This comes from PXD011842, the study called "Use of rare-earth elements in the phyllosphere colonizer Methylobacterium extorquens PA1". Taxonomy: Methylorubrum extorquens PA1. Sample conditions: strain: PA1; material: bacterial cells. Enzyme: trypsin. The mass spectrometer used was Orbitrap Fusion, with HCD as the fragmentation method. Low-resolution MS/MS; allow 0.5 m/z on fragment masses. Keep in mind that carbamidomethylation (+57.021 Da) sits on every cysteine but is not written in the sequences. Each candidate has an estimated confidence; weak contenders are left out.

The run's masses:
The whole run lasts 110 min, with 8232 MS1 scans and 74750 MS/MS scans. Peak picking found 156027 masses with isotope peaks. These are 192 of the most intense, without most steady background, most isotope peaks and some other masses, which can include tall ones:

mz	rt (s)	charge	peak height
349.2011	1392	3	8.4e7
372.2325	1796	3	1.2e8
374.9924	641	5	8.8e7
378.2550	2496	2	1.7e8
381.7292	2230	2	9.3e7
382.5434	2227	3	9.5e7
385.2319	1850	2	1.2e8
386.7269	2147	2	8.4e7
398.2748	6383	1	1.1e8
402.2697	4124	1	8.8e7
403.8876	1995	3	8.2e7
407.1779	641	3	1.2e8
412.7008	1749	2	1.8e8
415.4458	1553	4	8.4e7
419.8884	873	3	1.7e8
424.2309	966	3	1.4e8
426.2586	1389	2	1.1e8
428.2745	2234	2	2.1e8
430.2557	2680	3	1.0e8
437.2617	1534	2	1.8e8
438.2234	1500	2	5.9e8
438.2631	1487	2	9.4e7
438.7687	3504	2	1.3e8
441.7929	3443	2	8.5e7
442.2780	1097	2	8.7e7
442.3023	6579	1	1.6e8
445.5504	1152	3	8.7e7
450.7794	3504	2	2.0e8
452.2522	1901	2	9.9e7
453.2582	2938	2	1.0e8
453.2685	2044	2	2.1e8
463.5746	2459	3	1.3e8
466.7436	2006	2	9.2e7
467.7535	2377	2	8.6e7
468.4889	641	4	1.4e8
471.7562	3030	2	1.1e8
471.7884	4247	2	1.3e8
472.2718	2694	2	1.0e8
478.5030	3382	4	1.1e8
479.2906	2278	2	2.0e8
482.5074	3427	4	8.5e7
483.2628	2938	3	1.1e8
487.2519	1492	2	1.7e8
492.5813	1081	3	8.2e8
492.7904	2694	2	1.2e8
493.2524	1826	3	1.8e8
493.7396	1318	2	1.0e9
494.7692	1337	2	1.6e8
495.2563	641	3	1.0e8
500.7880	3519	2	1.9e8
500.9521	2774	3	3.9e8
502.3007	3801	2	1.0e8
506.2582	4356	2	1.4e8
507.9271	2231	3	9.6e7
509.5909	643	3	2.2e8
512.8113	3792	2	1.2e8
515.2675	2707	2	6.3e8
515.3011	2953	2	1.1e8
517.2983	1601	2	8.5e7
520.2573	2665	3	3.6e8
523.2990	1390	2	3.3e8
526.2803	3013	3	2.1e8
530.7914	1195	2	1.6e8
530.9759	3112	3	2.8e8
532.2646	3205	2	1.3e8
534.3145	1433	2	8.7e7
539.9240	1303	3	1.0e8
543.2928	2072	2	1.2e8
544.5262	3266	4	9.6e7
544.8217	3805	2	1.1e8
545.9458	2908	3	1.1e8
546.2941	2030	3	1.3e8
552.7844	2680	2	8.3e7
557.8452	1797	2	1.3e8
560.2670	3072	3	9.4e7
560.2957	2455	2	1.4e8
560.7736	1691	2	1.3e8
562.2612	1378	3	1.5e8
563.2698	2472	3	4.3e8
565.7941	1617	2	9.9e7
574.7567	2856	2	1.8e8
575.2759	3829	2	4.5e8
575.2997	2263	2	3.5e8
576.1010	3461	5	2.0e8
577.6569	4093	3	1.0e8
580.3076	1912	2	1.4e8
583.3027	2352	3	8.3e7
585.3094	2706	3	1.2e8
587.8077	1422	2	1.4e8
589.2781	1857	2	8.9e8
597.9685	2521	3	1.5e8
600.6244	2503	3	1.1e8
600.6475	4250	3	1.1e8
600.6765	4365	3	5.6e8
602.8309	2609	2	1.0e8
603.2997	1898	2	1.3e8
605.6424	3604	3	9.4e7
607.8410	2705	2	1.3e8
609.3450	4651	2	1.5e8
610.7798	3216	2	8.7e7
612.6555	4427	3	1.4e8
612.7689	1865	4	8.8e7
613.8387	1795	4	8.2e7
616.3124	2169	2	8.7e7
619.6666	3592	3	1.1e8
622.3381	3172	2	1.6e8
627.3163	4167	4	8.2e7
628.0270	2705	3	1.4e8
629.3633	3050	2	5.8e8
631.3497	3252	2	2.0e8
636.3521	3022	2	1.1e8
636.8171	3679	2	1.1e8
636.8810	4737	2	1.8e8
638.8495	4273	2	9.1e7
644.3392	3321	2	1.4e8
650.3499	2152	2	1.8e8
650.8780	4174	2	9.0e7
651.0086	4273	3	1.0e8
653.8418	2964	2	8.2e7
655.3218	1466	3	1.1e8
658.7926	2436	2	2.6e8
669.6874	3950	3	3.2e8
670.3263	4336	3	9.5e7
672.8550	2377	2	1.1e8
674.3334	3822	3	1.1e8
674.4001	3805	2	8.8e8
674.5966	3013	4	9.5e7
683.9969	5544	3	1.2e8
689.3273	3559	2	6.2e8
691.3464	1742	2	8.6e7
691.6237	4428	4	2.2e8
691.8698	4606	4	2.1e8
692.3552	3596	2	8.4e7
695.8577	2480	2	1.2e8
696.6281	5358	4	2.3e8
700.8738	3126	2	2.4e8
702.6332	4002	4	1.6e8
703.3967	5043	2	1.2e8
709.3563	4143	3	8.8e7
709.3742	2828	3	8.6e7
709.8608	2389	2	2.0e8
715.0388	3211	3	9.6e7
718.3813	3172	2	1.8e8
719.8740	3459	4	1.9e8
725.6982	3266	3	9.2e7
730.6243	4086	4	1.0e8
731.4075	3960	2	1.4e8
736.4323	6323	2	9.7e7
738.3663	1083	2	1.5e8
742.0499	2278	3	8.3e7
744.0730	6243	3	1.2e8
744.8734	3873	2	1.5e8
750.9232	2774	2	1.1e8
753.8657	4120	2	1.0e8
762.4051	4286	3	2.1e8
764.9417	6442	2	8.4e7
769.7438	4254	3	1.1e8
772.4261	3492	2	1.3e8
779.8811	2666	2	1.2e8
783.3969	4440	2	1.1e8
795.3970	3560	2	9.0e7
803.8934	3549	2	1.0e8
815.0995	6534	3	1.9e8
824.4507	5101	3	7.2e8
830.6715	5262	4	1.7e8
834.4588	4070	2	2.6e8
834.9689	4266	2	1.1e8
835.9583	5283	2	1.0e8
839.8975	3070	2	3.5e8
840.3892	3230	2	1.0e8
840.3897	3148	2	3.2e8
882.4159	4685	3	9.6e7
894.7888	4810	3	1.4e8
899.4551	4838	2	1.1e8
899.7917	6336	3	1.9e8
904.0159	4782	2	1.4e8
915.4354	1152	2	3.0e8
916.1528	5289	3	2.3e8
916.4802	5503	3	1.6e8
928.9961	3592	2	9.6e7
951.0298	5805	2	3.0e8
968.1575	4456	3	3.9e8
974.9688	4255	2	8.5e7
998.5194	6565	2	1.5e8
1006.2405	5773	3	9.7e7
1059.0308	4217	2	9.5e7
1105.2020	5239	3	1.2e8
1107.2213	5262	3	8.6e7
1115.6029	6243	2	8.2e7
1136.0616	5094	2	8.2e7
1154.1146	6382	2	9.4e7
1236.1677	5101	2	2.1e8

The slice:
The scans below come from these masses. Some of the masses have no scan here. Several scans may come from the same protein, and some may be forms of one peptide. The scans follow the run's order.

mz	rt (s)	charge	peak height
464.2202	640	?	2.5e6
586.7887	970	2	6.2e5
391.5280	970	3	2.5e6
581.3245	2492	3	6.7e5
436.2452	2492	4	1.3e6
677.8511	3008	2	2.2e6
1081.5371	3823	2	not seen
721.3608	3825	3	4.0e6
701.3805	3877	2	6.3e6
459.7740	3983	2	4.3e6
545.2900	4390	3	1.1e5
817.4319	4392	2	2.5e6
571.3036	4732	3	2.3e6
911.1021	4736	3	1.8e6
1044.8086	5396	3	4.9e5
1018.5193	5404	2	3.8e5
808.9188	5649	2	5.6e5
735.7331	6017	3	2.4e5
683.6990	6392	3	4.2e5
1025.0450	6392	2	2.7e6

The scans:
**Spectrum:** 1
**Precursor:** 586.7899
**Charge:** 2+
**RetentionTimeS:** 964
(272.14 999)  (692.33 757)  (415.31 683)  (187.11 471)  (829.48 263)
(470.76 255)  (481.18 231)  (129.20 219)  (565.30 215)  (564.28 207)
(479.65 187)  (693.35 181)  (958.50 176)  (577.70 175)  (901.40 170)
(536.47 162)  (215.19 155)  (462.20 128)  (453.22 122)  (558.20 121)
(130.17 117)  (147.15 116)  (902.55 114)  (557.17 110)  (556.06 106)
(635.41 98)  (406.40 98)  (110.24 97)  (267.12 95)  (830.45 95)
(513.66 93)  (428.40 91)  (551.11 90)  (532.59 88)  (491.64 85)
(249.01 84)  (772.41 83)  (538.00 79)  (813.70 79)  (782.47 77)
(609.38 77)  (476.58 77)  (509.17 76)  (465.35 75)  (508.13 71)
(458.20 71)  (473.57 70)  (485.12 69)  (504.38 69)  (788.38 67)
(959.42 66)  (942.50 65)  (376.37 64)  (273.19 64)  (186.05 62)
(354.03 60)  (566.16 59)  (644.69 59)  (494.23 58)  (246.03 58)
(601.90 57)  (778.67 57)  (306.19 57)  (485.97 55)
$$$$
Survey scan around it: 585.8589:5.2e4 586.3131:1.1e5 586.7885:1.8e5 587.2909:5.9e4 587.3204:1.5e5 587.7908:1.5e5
Best match: TLEHGAYEPR
Match confidence: 99%
Alternative assignments: none found
Protein: Threonine synthase (BK022_13840, A0A1S1P8E9, Methylorubrum extorquens)
Identified fragments:
272.14,y2
564.28,y4
635.41,y5
692.33,y6
829.48,y7
415.31,y7++
958.50,y8
479.65,y8++
536.47,y9++
215.19,b2
481.18,b4
609.38,b6
772.41,b7
901.40,b8
406.40,y7-H2O++
187.11,a2
453.22,a4
577.70,precursor-H2O++
693.35,y6 M+1
830.45,y7 M+1
902.55,b8 M+1
959.42,y8 M+1

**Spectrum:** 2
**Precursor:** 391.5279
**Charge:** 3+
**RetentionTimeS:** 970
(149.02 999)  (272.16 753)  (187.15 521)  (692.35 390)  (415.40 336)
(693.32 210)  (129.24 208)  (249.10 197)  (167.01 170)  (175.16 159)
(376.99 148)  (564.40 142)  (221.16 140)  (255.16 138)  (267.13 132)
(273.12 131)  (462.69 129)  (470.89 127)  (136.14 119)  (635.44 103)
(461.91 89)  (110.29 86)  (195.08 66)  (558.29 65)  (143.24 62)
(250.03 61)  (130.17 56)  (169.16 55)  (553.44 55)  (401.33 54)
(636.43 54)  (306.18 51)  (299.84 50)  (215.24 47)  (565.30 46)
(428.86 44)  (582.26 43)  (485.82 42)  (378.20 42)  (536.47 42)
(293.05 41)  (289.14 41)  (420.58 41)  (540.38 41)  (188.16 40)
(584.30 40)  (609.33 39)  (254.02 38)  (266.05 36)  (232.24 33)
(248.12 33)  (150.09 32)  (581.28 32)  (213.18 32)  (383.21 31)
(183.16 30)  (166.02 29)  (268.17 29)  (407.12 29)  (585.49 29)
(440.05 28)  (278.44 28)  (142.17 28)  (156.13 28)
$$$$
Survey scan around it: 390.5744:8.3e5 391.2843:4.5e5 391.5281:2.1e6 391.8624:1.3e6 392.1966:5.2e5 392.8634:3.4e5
The same neutral mass as scan 1, in a different charge state and at about the same time. The peaks in common include scan 1's b2, b6, y2, y4, y5, y6 and y7++.
Best match: TLEHGAYEPR
Match confidence: 99%
Alternative assignments: none found
Protein: Threonine synthase (BK022_13840, A0A1S1P8E9, Methylorubrum extorquens)
Identified fragments:
175.16,y1
272.16,y2
401.33,y3
564.40,y4
635.44,y5
692.35,y6
415.40,y7++
215.24,b2
609.33,b6
255.16,y2-NH3
383.21,y3-H2O
470.89,y8-H2O++
187.15,a2
136.14,Imm-Y
565.30,y4 M+1
636.43,y5 M+1
693.32,y6 M+1

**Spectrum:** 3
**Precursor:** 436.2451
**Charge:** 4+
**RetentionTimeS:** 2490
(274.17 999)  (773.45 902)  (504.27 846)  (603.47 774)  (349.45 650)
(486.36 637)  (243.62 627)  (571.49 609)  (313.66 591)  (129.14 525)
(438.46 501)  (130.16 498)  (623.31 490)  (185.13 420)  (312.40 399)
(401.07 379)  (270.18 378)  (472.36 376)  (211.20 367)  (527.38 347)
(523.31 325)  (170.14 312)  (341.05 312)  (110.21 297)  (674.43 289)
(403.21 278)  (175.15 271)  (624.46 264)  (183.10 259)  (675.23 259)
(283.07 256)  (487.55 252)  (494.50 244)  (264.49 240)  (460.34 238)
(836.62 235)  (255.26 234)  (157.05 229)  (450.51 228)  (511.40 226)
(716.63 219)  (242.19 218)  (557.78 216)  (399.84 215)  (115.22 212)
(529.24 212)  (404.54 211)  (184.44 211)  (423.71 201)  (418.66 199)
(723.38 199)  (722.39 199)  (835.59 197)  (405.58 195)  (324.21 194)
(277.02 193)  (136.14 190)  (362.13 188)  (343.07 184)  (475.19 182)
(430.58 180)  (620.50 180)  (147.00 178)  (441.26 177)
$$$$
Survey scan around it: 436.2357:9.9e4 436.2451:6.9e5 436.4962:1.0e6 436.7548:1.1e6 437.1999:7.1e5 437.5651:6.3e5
Best match: APDKVADPIIVHPDVR
Match confidence: 98%
Alternative assignments: none found
Protein: 3-methylmercaptopropionyl-CoA dehydrogenase (KEC54_17895, A0AAX3WA21, Methylorubrum extorquens)
Identified fragments:
175.15,y1
274.17,y2
486.36,y4
623.31,y5
312.40,y5++
722.39,y6
835.59,y7
475.19,y8++
523.31,y9++
157.05,y1-H2O
349.45,y9+++ or b7++
110.21,Imm-H
487.55,y4 M+1
624.46,y5 M+1

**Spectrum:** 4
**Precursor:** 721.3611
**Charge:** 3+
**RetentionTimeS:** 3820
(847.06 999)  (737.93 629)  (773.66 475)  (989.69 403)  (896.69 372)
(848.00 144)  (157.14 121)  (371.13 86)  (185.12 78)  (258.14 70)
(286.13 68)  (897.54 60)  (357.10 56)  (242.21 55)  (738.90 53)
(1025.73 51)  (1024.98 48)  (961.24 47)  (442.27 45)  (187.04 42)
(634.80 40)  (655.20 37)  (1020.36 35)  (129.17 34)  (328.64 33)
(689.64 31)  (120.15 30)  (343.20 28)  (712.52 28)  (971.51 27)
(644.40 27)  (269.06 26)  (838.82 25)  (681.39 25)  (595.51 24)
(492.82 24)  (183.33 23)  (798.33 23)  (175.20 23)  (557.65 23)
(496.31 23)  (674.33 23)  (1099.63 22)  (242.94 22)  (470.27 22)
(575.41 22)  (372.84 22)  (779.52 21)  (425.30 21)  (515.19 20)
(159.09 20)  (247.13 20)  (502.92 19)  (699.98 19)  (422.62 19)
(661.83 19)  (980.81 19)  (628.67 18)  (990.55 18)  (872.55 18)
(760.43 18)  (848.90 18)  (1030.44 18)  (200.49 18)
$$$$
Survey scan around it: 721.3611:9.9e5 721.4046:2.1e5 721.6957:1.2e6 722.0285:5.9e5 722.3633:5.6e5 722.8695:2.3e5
Best match: LAGEVFAPLNLSGDREGCTR
Match confidence: 99%
Alternative assignments: none found
Protein: 3-methylmercaptopropionyl-CoA dehydrogenase (KEC54_17895, A0AAX3WA21, Methylorubrum extorquens)
Identified fragments:
175.20,y1
737.93,y13++
773.66,y14++
847.06,y15++
896.69,y16++
961.24,y17++
989.69,y18++
1024.98,y19++
185.12,b2
242.21,b3
371.13,b4
470.27,b5
258.14,y2-H2O
157.14,a2 or y1-H2O
120.15,Imm-F

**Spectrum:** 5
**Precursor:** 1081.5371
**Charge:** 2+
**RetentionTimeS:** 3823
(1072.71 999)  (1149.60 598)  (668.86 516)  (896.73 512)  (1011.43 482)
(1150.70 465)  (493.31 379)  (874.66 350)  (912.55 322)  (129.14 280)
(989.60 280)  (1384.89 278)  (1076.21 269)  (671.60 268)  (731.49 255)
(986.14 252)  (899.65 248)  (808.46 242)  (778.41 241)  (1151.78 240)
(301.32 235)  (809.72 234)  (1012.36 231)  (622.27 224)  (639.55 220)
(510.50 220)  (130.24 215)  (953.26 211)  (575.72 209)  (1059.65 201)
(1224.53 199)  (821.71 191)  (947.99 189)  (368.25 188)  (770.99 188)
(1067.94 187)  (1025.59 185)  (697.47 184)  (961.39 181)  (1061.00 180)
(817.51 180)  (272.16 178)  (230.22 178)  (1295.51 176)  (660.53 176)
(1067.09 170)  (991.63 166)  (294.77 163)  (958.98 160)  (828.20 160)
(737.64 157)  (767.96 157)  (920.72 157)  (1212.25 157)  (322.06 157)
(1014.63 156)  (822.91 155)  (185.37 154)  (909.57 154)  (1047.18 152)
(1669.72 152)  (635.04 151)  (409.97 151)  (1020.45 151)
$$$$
The same neutral mass as scan 4, in a different charge state and at about the same time. The peaks in common include scan 4's b2, y16++ and y18++.
Best match: LAGEVFAPLNLSGDREGCTR
Match confidence: 90%
Alternative assignments: none found
Protein: 3-methylmercaptopropionyl-CoA dehydrogenase (KEC54_17895, A0AAX3WA21, Methylorubrum extorquens)
Identified fragments:
493.31,y4
622.27,y5
778.41,y6
896.73,y16++
989.60,y18++
185.37,b2
1384.89,b14
770.99,b15++
1669.72,b16
1020.45,y9-NH3
660.53,a7
1072.71,precursor-H2O++

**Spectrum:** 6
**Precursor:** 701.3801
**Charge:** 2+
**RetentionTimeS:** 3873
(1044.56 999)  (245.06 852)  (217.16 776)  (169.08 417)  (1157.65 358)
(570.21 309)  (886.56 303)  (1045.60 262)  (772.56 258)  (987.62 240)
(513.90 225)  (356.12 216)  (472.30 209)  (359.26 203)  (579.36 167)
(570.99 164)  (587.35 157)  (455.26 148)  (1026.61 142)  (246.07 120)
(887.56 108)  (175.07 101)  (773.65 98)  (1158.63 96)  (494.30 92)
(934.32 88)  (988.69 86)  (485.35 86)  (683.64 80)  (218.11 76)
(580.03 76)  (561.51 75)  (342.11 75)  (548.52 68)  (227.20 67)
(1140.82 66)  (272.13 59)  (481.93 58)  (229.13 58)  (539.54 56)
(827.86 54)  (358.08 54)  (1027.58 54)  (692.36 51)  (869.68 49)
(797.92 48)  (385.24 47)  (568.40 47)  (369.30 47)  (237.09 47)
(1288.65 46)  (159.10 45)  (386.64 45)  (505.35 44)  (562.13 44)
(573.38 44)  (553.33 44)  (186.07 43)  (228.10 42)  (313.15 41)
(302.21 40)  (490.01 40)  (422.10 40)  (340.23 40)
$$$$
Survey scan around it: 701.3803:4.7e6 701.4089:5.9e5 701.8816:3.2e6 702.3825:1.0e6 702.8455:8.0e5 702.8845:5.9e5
Best match: LMIGTNANDILAR
Match confidence: 99%
Alternative assignments: none found
Protein: Threonine synthase (BK022_13840, A0A1S1P8E9, Methylorubrum extorquens)
Identified fragments:
175.07,y1
359.26,y3
472.30,y4
587.35,y5
772.56,y7
386.64,y7++
886.56,y8
987.62,y9
494.30,y9++
1044.56,y10
1157.65,y11
579.36,y11++
1288.65,y12
245.06,b2
358.08,b3
229.13,y2-NH3
455.26,y4-NH3
485.35,y9-H2O++
513.90,y10-H2O++
227.20,b2-H2O
340.23,b3-H2O
217.16,a2
1026.61,b10-NH3 or y10-H2O
692.36,precursor-H2O++
773.65,y7 M+1
887.56,y8 M+1
988.69,y9 M+1
1045.60,y10 M+1
1158.63,y11 M+1

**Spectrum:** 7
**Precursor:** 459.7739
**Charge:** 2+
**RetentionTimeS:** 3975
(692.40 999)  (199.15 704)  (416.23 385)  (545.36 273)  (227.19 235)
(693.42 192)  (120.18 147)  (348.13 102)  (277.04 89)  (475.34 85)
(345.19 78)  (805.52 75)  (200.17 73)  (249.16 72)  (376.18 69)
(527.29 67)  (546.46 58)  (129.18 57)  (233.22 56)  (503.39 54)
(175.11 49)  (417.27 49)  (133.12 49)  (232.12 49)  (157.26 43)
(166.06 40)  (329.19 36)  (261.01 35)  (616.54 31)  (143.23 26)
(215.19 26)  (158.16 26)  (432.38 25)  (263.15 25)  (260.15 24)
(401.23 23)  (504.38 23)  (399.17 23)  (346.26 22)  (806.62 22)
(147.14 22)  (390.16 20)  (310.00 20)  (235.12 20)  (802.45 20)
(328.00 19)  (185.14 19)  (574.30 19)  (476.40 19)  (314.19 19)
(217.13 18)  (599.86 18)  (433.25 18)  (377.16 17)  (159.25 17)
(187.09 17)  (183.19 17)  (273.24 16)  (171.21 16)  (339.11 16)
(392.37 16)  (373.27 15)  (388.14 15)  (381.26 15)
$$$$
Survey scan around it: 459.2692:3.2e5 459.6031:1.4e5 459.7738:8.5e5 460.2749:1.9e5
Best match: LLFEALGR
Match confidence: 99%
Alternative assignments: none found
Protein: Threonine synthase (BK022_13840, A0A1S1P8E9, Methylorubrum extorquens)
Identified fragments:
175.11,y1
232.12,y2
345.19,y3
416.23,y4
545.36,y5
692.40,y6
805.52,y7
227.19,b2
503.39,b4
215.19,y2-NH3
399.17,y4-NH3
527.29,y5-H2O
199.15,a2
475.34,a4
120.18,Imm-F
417.27,y4 M+1
504.38,b4 M+1
546.46,y5 M+1
693.42,y6 M+1
806.62,y7 M+1

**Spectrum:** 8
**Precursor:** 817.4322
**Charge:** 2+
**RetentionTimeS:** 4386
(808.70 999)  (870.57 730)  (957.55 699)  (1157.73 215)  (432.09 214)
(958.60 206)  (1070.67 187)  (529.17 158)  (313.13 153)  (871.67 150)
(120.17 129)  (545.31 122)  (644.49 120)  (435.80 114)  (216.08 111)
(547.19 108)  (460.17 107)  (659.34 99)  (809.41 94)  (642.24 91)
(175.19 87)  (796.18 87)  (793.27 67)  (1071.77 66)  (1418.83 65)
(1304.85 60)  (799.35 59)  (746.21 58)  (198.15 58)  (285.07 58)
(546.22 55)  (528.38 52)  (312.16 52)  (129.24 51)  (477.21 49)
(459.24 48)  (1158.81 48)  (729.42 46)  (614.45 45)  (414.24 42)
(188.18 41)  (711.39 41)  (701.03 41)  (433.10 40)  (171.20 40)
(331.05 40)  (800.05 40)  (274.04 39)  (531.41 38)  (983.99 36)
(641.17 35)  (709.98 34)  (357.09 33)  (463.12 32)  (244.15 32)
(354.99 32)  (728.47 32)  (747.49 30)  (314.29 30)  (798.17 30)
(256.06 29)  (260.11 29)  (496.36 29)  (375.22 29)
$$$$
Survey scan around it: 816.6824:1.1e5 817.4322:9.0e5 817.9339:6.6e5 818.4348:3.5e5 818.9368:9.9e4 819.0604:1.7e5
Best match: QSGGFSLSPEVLGTVR
Match confidence: 99%
Alternative assignments: none found
Protein: Threonine synthase (BK022_13840, A0A1S1P8E9, Methylorubrum extorquens)
Identified fragments:
175.19,y1
375.22,y3
545.31,y5
644.49,y6
870.57,y8
435.80,y8++
957.55,y9
1070.67,y10
1157.73,y11
1304.85,y12
1418.83,y14
709.98,y14++
216.08,b2
477.21,b5
414.24,y4-H2O
528.38,y5-NH3
198.15,b2-H2O
256.06,b3-NH3
312.16,b4-H2O
313.13,b4-NH3
459.24,b5-H2O
460.17,b5-NH3
547.19,b6-NH3
659.34,b7-H2O
747.49,b8-NH3
188.18,a2
808.70,precursor-H2O++
809.41,precursor-NH3++
120.17,Imm-F
871.67,y8 M+1
958.60,y9 M+1
1071.77,y10 M+1
1158.81,y11 M+1

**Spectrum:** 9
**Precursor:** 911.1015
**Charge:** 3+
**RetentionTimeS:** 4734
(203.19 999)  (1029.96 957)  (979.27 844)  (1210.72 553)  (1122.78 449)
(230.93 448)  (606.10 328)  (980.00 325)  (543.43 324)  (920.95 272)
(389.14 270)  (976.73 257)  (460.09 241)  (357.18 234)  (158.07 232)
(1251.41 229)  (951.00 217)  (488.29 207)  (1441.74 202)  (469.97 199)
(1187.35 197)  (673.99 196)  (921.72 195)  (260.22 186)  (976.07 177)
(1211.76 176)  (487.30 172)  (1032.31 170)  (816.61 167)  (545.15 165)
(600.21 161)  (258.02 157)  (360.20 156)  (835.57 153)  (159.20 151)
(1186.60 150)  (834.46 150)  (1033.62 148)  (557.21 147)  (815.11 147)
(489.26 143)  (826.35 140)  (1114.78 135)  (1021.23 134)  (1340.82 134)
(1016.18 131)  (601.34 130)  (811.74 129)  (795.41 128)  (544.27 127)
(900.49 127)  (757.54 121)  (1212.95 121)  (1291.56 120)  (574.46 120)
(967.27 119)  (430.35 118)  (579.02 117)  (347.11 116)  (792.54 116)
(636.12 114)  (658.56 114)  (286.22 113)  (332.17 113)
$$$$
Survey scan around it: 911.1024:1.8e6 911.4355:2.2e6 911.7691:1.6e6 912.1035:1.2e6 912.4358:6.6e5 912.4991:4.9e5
Best match: MVEGAWTGTMNLTEPHCGTDLGLLK
Match confidence: 99%
Alternative assignments: none found
Protein: 3-methylmercaptopropionyl-CoA dehydrogenase (KEC54_17895, A0AAX3WA21, Methylorubrum extorquens)
Identified fragments:
260.22,y2
430.35,y4
543.43,y5
658.56,y6
816.61,y8
976.73,y9
1210.72,y11
606.10,y11++
979.27,y18++
1029.96,y19++
1122.78,y20++
1186.60,y22++
1251.41,y23++
230.93,b2
360.20,b3
488.29,b5
1291.56,b12
203.19,a2
332.17,a3
834.46,y15++ or y23+++
544.27,y5 M+1
1211.76,y11 M+1

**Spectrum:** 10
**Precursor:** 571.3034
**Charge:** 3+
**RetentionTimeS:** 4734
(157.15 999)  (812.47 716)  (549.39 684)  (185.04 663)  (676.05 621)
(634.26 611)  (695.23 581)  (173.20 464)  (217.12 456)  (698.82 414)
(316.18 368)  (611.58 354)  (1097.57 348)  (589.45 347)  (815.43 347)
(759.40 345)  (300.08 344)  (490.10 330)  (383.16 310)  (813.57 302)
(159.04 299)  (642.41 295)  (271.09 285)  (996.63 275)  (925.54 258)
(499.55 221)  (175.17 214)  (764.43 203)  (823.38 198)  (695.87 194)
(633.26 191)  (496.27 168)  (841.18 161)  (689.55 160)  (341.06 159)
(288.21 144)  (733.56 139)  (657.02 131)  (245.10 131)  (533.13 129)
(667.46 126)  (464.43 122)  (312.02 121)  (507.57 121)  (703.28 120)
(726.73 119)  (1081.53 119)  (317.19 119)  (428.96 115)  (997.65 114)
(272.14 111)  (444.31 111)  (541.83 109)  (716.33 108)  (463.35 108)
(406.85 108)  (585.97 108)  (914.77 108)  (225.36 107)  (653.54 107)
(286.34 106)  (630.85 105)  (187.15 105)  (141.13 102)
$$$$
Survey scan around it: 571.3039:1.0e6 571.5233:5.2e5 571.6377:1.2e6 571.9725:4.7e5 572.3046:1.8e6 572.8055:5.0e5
Best match: ALMLWTALNSDIAHR
Match confidence: 99%
Alternative assignments: none found
Protein: 3-methylmercaptopropionyl-CoA dehydrogenase (KEC54_17895, A0AAX3WA21, Methylorubrum extorquens)
Identified fragments:
175.17,y1
312.02,y2
383.16,y3
496.27,y4
611.58,y5
812.47,y7
406.85,y7++
925.54,y8
463.35,y8++
996.63,y9
1097.57,y10
549.39,y10++
642.41,y11++
698.82,y12++
764.43,y13++
185.04,b2
316.18,b3
716.33,b6
288.21,a3
157.15,a2 or y1-H2O
159.04,Imm-W
813.57,y7 M+1
997.65,y9 M+1

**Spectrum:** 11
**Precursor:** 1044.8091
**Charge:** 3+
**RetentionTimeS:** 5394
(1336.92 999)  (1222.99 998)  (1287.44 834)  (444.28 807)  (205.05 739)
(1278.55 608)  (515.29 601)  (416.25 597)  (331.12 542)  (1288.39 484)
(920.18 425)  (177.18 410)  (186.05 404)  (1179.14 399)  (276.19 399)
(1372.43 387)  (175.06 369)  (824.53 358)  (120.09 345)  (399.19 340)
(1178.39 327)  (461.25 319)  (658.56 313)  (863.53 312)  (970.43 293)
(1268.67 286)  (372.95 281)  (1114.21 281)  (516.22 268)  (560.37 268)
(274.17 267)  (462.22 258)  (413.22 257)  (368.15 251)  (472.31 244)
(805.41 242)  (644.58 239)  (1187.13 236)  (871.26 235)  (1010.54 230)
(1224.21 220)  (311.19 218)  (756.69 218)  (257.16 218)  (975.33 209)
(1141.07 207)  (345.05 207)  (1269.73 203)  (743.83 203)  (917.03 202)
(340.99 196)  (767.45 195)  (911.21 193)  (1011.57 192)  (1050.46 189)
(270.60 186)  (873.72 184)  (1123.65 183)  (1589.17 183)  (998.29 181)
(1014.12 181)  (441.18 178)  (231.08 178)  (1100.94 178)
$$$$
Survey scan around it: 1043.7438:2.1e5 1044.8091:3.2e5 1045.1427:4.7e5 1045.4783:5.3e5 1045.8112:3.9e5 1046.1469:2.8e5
Best match: GFANAVEAQQMFGGHGYVEEWGMSQFVR
Match confidence: 99%
Alternative assignments: none found
Protein: 3-methylmercaptopropionyl-CoA dehydrogenase (KEC54_17895, A0AAX3WA21, Methylorubrum extorquens)
Identified fragments:
175.06,y1
274.17,y2
767.45,y6
824.53,y7
1010.54,y8
1268.67,y10
920.18,y16++
1187.13,y20++
1222.99,y21++
1287.44,y22++
1336.92,y23++
1372.43,y24++
205.05,b2
276.19,b3
461.25,b5
560.37,b6
257.16,y2-NH3
1114.21,y19-H2O++
177.18,a2
120.09,Imm-F
1269.73,y10 M+1

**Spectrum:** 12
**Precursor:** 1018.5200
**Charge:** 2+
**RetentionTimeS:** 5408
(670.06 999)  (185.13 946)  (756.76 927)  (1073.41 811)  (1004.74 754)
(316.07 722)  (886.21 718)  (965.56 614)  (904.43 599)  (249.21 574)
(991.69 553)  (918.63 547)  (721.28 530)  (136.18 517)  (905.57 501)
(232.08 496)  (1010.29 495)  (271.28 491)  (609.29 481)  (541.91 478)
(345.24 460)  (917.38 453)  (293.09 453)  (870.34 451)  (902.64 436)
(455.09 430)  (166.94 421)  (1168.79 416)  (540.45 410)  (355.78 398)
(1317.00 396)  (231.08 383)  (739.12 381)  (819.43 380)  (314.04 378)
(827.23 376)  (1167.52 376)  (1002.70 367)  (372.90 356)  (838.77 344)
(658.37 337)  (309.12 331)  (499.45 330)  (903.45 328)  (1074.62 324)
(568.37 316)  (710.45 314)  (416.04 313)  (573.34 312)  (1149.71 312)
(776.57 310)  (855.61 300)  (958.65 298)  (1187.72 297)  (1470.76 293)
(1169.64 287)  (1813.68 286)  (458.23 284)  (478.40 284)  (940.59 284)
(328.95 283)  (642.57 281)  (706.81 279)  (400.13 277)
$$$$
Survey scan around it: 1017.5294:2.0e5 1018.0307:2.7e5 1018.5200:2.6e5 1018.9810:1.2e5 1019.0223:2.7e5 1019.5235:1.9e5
Best match: IAMIYEGANGIQAMDLIGR
Match confidence: 99%
Alternative assignments: none found
Protein: 3-methylmercaptopropionyl-CoA dehydrogenase (KEC54_17895, A0AAX3WA21, Methylorubrum extorquens)
Identified fragments:
232.08,y2
345.24,y3
458.23,y4
573.34,y5
903.45,y8
1073.41,y10
1187.72,y11
658.37,y13++
185.13,b2
316.07,b3
721.28,b6
136.18,Imm-Y

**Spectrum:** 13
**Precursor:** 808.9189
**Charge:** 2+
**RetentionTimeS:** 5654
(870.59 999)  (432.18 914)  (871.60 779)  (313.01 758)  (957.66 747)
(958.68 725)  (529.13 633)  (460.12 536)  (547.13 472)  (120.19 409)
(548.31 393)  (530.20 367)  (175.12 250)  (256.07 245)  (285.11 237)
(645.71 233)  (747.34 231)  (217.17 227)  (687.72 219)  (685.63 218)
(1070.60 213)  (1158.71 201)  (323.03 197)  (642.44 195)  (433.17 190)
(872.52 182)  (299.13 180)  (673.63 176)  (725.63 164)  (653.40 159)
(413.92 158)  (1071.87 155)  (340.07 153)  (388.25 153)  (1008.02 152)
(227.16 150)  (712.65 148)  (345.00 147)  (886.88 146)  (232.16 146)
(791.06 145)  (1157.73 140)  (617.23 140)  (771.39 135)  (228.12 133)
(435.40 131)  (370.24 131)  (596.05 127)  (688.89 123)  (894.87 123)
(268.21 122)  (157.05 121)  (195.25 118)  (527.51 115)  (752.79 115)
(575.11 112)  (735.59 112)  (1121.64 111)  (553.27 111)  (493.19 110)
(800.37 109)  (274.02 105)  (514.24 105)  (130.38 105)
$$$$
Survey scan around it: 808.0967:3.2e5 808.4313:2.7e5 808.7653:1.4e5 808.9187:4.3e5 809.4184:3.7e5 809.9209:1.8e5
Relative to scan 8, the neutral mass is about 17.03 Da lighter. Shared peaks include scan 8's y1, y8, y9, y10 and y11. Shifted by that mass: scan 8's b5 to 460.12.
Best match: [-17.0265]-QSGGFSLSPEVLGTVR
Match confidence: 99%
Alternative assignments: none found
Protein: Threonine synthase (BK022_13840, A0A1S1P8E9, Methylorubrum extorquens)
Identified fragments:
175.12,y1
274.02,y2
432.18,y4
870.59,y8
957.66,y9
1070.60,y10
1157.73,y11
256.07,b3
313.01,b4
460.12,b5
547.13,b6
747.34,b8
157.05,y1-H2O
529.13,b6-H2O
285.11,a4
120.19,Imm-F
433.17,y4 M+1

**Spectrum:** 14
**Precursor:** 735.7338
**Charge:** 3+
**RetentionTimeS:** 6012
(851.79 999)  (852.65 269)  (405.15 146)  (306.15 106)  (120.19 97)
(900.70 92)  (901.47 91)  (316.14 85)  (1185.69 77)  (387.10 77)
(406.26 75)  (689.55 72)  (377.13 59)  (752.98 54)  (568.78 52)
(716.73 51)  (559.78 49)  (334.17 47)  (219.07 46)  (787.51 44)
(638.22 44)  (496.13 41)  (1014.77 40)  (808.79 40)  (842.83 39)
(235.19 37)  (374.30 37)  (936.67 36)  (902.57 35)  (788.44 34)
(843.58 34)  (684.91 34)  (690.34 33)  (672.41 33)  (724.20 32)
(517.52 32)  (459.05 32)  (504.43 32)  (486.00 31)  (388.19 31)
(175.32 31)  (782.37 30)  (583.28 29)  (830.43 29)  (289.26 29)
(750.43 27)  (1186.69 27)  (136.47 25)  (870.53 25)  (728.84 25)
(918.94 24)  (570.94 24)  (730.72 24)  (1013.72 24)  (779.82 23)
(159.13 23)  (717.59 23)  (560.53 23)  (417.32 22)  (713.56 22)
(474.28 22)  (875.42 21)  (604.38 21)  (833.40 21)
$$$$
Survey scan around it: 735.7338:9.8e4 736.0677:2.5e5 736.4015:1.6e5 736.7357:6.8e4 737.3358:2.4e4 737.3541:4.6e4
Best match: VSFAVPTGNFGDILAGWVAKR
Match confidence: 99%
Alternative assignments: none found
Protein: Threonine synthase (BK022_13840, A0A1S1P8E9, Methylorubrum extorquens)
Identified fragments:
175.32,y1
374.30,y3
787.51,y7
900.70,y8
1013.72,y9
1185.69,y11
851.79,y16++
936.67,y18++
334.17,b3
405.15,b4
504.43,b5
316.14,b3-H2O
306.15,a3
120.19,Imm-F
1186.69,y11 M+1

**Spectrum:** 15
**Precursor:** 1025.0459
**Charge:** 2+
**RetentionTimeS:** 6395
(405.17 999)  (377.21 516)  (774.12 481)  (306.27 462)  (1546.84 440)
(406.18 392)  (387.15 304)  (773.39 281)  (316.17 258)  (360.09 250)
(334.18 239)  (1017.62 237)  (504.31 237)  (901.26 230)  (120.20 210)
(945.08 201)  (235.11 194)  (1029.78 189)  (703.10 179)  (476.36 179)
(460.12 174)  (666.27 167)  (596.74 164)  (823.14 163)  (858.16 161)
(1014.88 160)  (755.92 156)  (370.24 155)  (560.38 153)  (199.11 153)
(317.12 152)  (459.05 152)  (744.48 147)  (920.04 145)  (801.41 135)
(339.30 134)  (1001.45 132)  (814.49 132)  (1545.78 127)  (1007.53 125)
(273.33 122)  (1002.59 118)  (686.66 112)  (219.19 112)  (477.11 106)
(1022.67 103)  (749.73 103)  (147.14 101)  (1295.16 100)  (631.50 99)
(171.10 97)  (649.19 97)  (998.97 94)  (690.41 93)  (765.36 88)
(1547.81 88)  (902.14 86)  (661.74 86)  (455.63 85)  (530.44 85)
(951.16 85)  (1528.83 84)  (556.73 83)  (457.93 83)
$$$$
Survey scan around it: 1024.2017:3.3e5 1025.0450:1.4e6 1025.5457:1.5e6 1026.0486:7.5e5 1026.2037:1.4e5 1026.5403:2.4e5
Relative to scan 14, this peptide measures about 156.10 Da lighter. Shared peaks include scan 14's b3, b4 and b5. Moved by the same mass, divided by the ion's charge: scan 14's y7 to 631.50 (y6 here), y8 to 744.48 (y7 here), y16++ to 773.39 (y15++ here).
Best match: VSFAVPTGNFGDILAGWVAK
Match confidence: 99%
Alternative assignments: none found
Protein: Threonine synthase (BK022_13840, A0A1S1P8E9, Methylorubrum extorquens)
Identified fragments:
147.14,y1
560.38,y5
631.50,y6
744.48,y7
1545.78,y15
773.39,y15++
823.14,y16++
334.18,b3
405.17,b4
504.31,b5
1546.84,b16
316.17,b3-H2O
387.15,b4-H2O
306.27,a3
377.21,a4
476.36,a5
1528.83,b16-H2O or y15-NH3
120.20,Imm-F
1547.81,b16 M+1

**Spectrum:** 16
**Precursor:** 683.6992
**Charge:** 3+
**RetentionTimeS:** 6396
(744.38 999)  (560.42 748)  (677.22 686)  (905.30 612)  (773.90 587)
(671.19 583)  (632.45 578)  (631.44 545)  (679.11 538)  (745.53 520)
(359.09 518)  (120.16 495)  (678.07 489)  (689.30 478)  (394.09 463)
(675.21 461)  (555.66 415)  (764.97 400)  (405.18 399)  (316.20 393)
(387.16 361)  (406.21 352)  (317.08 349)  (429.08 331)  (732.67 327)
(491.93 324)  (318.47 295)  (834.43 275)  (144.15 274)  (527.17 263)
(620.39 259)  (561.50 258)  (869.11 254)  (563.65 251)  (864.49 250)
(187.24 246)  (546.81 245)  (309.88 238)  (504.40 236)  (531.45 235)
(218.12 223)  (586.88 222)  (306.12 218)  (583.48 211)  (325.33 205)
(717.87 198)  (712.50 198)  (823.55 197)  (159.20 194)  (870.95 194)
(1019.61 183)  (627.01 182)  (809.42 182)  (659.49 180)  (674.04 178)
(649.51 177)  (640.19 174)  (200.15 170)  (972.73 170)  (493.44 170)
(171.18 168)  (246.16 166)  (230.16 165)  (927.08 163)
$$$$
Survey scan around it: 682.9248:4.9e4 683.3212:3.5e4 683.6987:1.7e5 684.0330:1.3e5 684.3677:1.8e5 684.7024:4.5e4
Same neutral mass as scan 15, in a different charge state and at about the same time. Shared peaks include that scan's b4, b5, y5, y6 and y7.
Best match: VSFAVPTGNFGDILAGWVAK
Match confidence: 99%
Alternative assignments: none found
Protein: Threonine synthase (BK022_13840, A0A1S1P8E9, Methylorubrum extorquens)
Identified fragments:
218.12,y2
560.42,y5
631.44,y6
744.38,y7
972.73,y9
187.24,b2
405.18,b4
504.40,b5
200.15,y2-H2O
387.16,b4-H2O
306.12,a3
316.20,y6++ or b3-H2O
773.90,b16++ or y15++
120.16,Imm-F
561.50,y5 M+1

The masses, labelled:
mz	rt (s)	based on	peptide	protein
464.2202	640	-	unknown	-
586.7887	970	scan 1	TLEHGAYEPR	Threonine synthase (A0A1S1P8E9)
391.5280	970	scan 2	TLEHGAYEPR	Threonine synthase (A0A1S1P8E9)
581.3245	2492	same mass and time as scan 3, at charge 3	APDKVADPIIVHPDVR	3-methylmercaptopropionyl-CoA dehydrogenase (A0AAX3WA21)
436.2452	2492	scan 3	APDKVADPIIVHPDVR	3-methylmercaptopropionyl-CoA dehydrogenase (A0AAX3WA21)
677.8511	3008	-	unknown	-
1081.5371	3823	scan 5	LAGEVFAPLNLSGDREGCTR	3-methylmercaptopropionyl-CoA dehydrogenase (A0AAX3WA21)
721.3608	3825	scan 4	LAGEVFAPLNLSGDREGCTR	3-methylmercaptopropionyl-CoA dehydrogenase (A0AAX3WA21)
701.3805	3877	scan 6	LMIGTNANDILAR	Threonine synthase (A0A1S1P8E9)
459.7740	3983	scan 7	LLFEALGR	Threonine synthase (A0A1S1P8E9)
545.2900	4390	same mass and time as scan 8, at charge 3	QSGGFSLSPEVLGTVR	Threonine synthase (A0A1S1P8E9)
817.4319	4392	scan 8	QSGGFSLSPEVLGTVR	Threonine synthase (A0A1S1P8E9)
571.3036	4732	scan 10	ALMLWTALNSDIAHR	3-methylmercaptopropionyl-CoA dehydrogenase (A0AAX3WA21)
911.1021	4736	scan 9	MVEGAWTGTMNLTEPHCGTDLGLLK	3-methylmercaptopropionyl-CoA dehydrogenase (A0AAX3WA21)
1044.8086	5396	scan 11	GFANAVEAQQMFGGHGYVEEWGMSQFVR	3-methylmercaptopropionyl-CoA dehydrogenase (A0AAX3WA21)
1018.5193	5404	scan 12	IAMIYEGANGIQAMDLIGR	3-methylmercaptopropionyl-CoA dehydrogenase (A0AAX3WA21)
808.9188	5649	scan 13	[-17.0265]-QSGGFSLSPEVLGTVR	Threonine synthase (A0A1S1P8E9)
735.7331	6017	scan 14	VSFAVPTGNFGDILAGWVAKR	Threonine synthase (A0A1S1P8E9)
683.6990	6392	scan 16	VSFAVPTGNFGDILAGWVAK	Threonine synthase (A0A1S1P8E9)
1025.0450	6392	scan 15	VSFAVPTGNFGDILAGWVAK	Threonine synthase (A0A1S1P8E9)

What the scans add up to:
- Scans 1, 2, 6, 7, 8, 13, 14, 15 and 16: 6 peptides of Threonine synthase (BK022_13840, A0A1S1P8E9, Methylorubrum extorquens). These scans cover residues 248-268, 276-298, 319-326 and 340-355 of its 470 residues.
- Scans 3, 4, 5, 9, 10, 11 and 12: 6 peptides of 3-methylmercaptopropionyl-CoA dehydrogenase (KEC54_17895, A0AAX3WA21, Methylorubrum extorquens). These scans cover residues 48-67, 154-178, 332-347, 362-376, 405-432 and 436-454 of its 596 residues.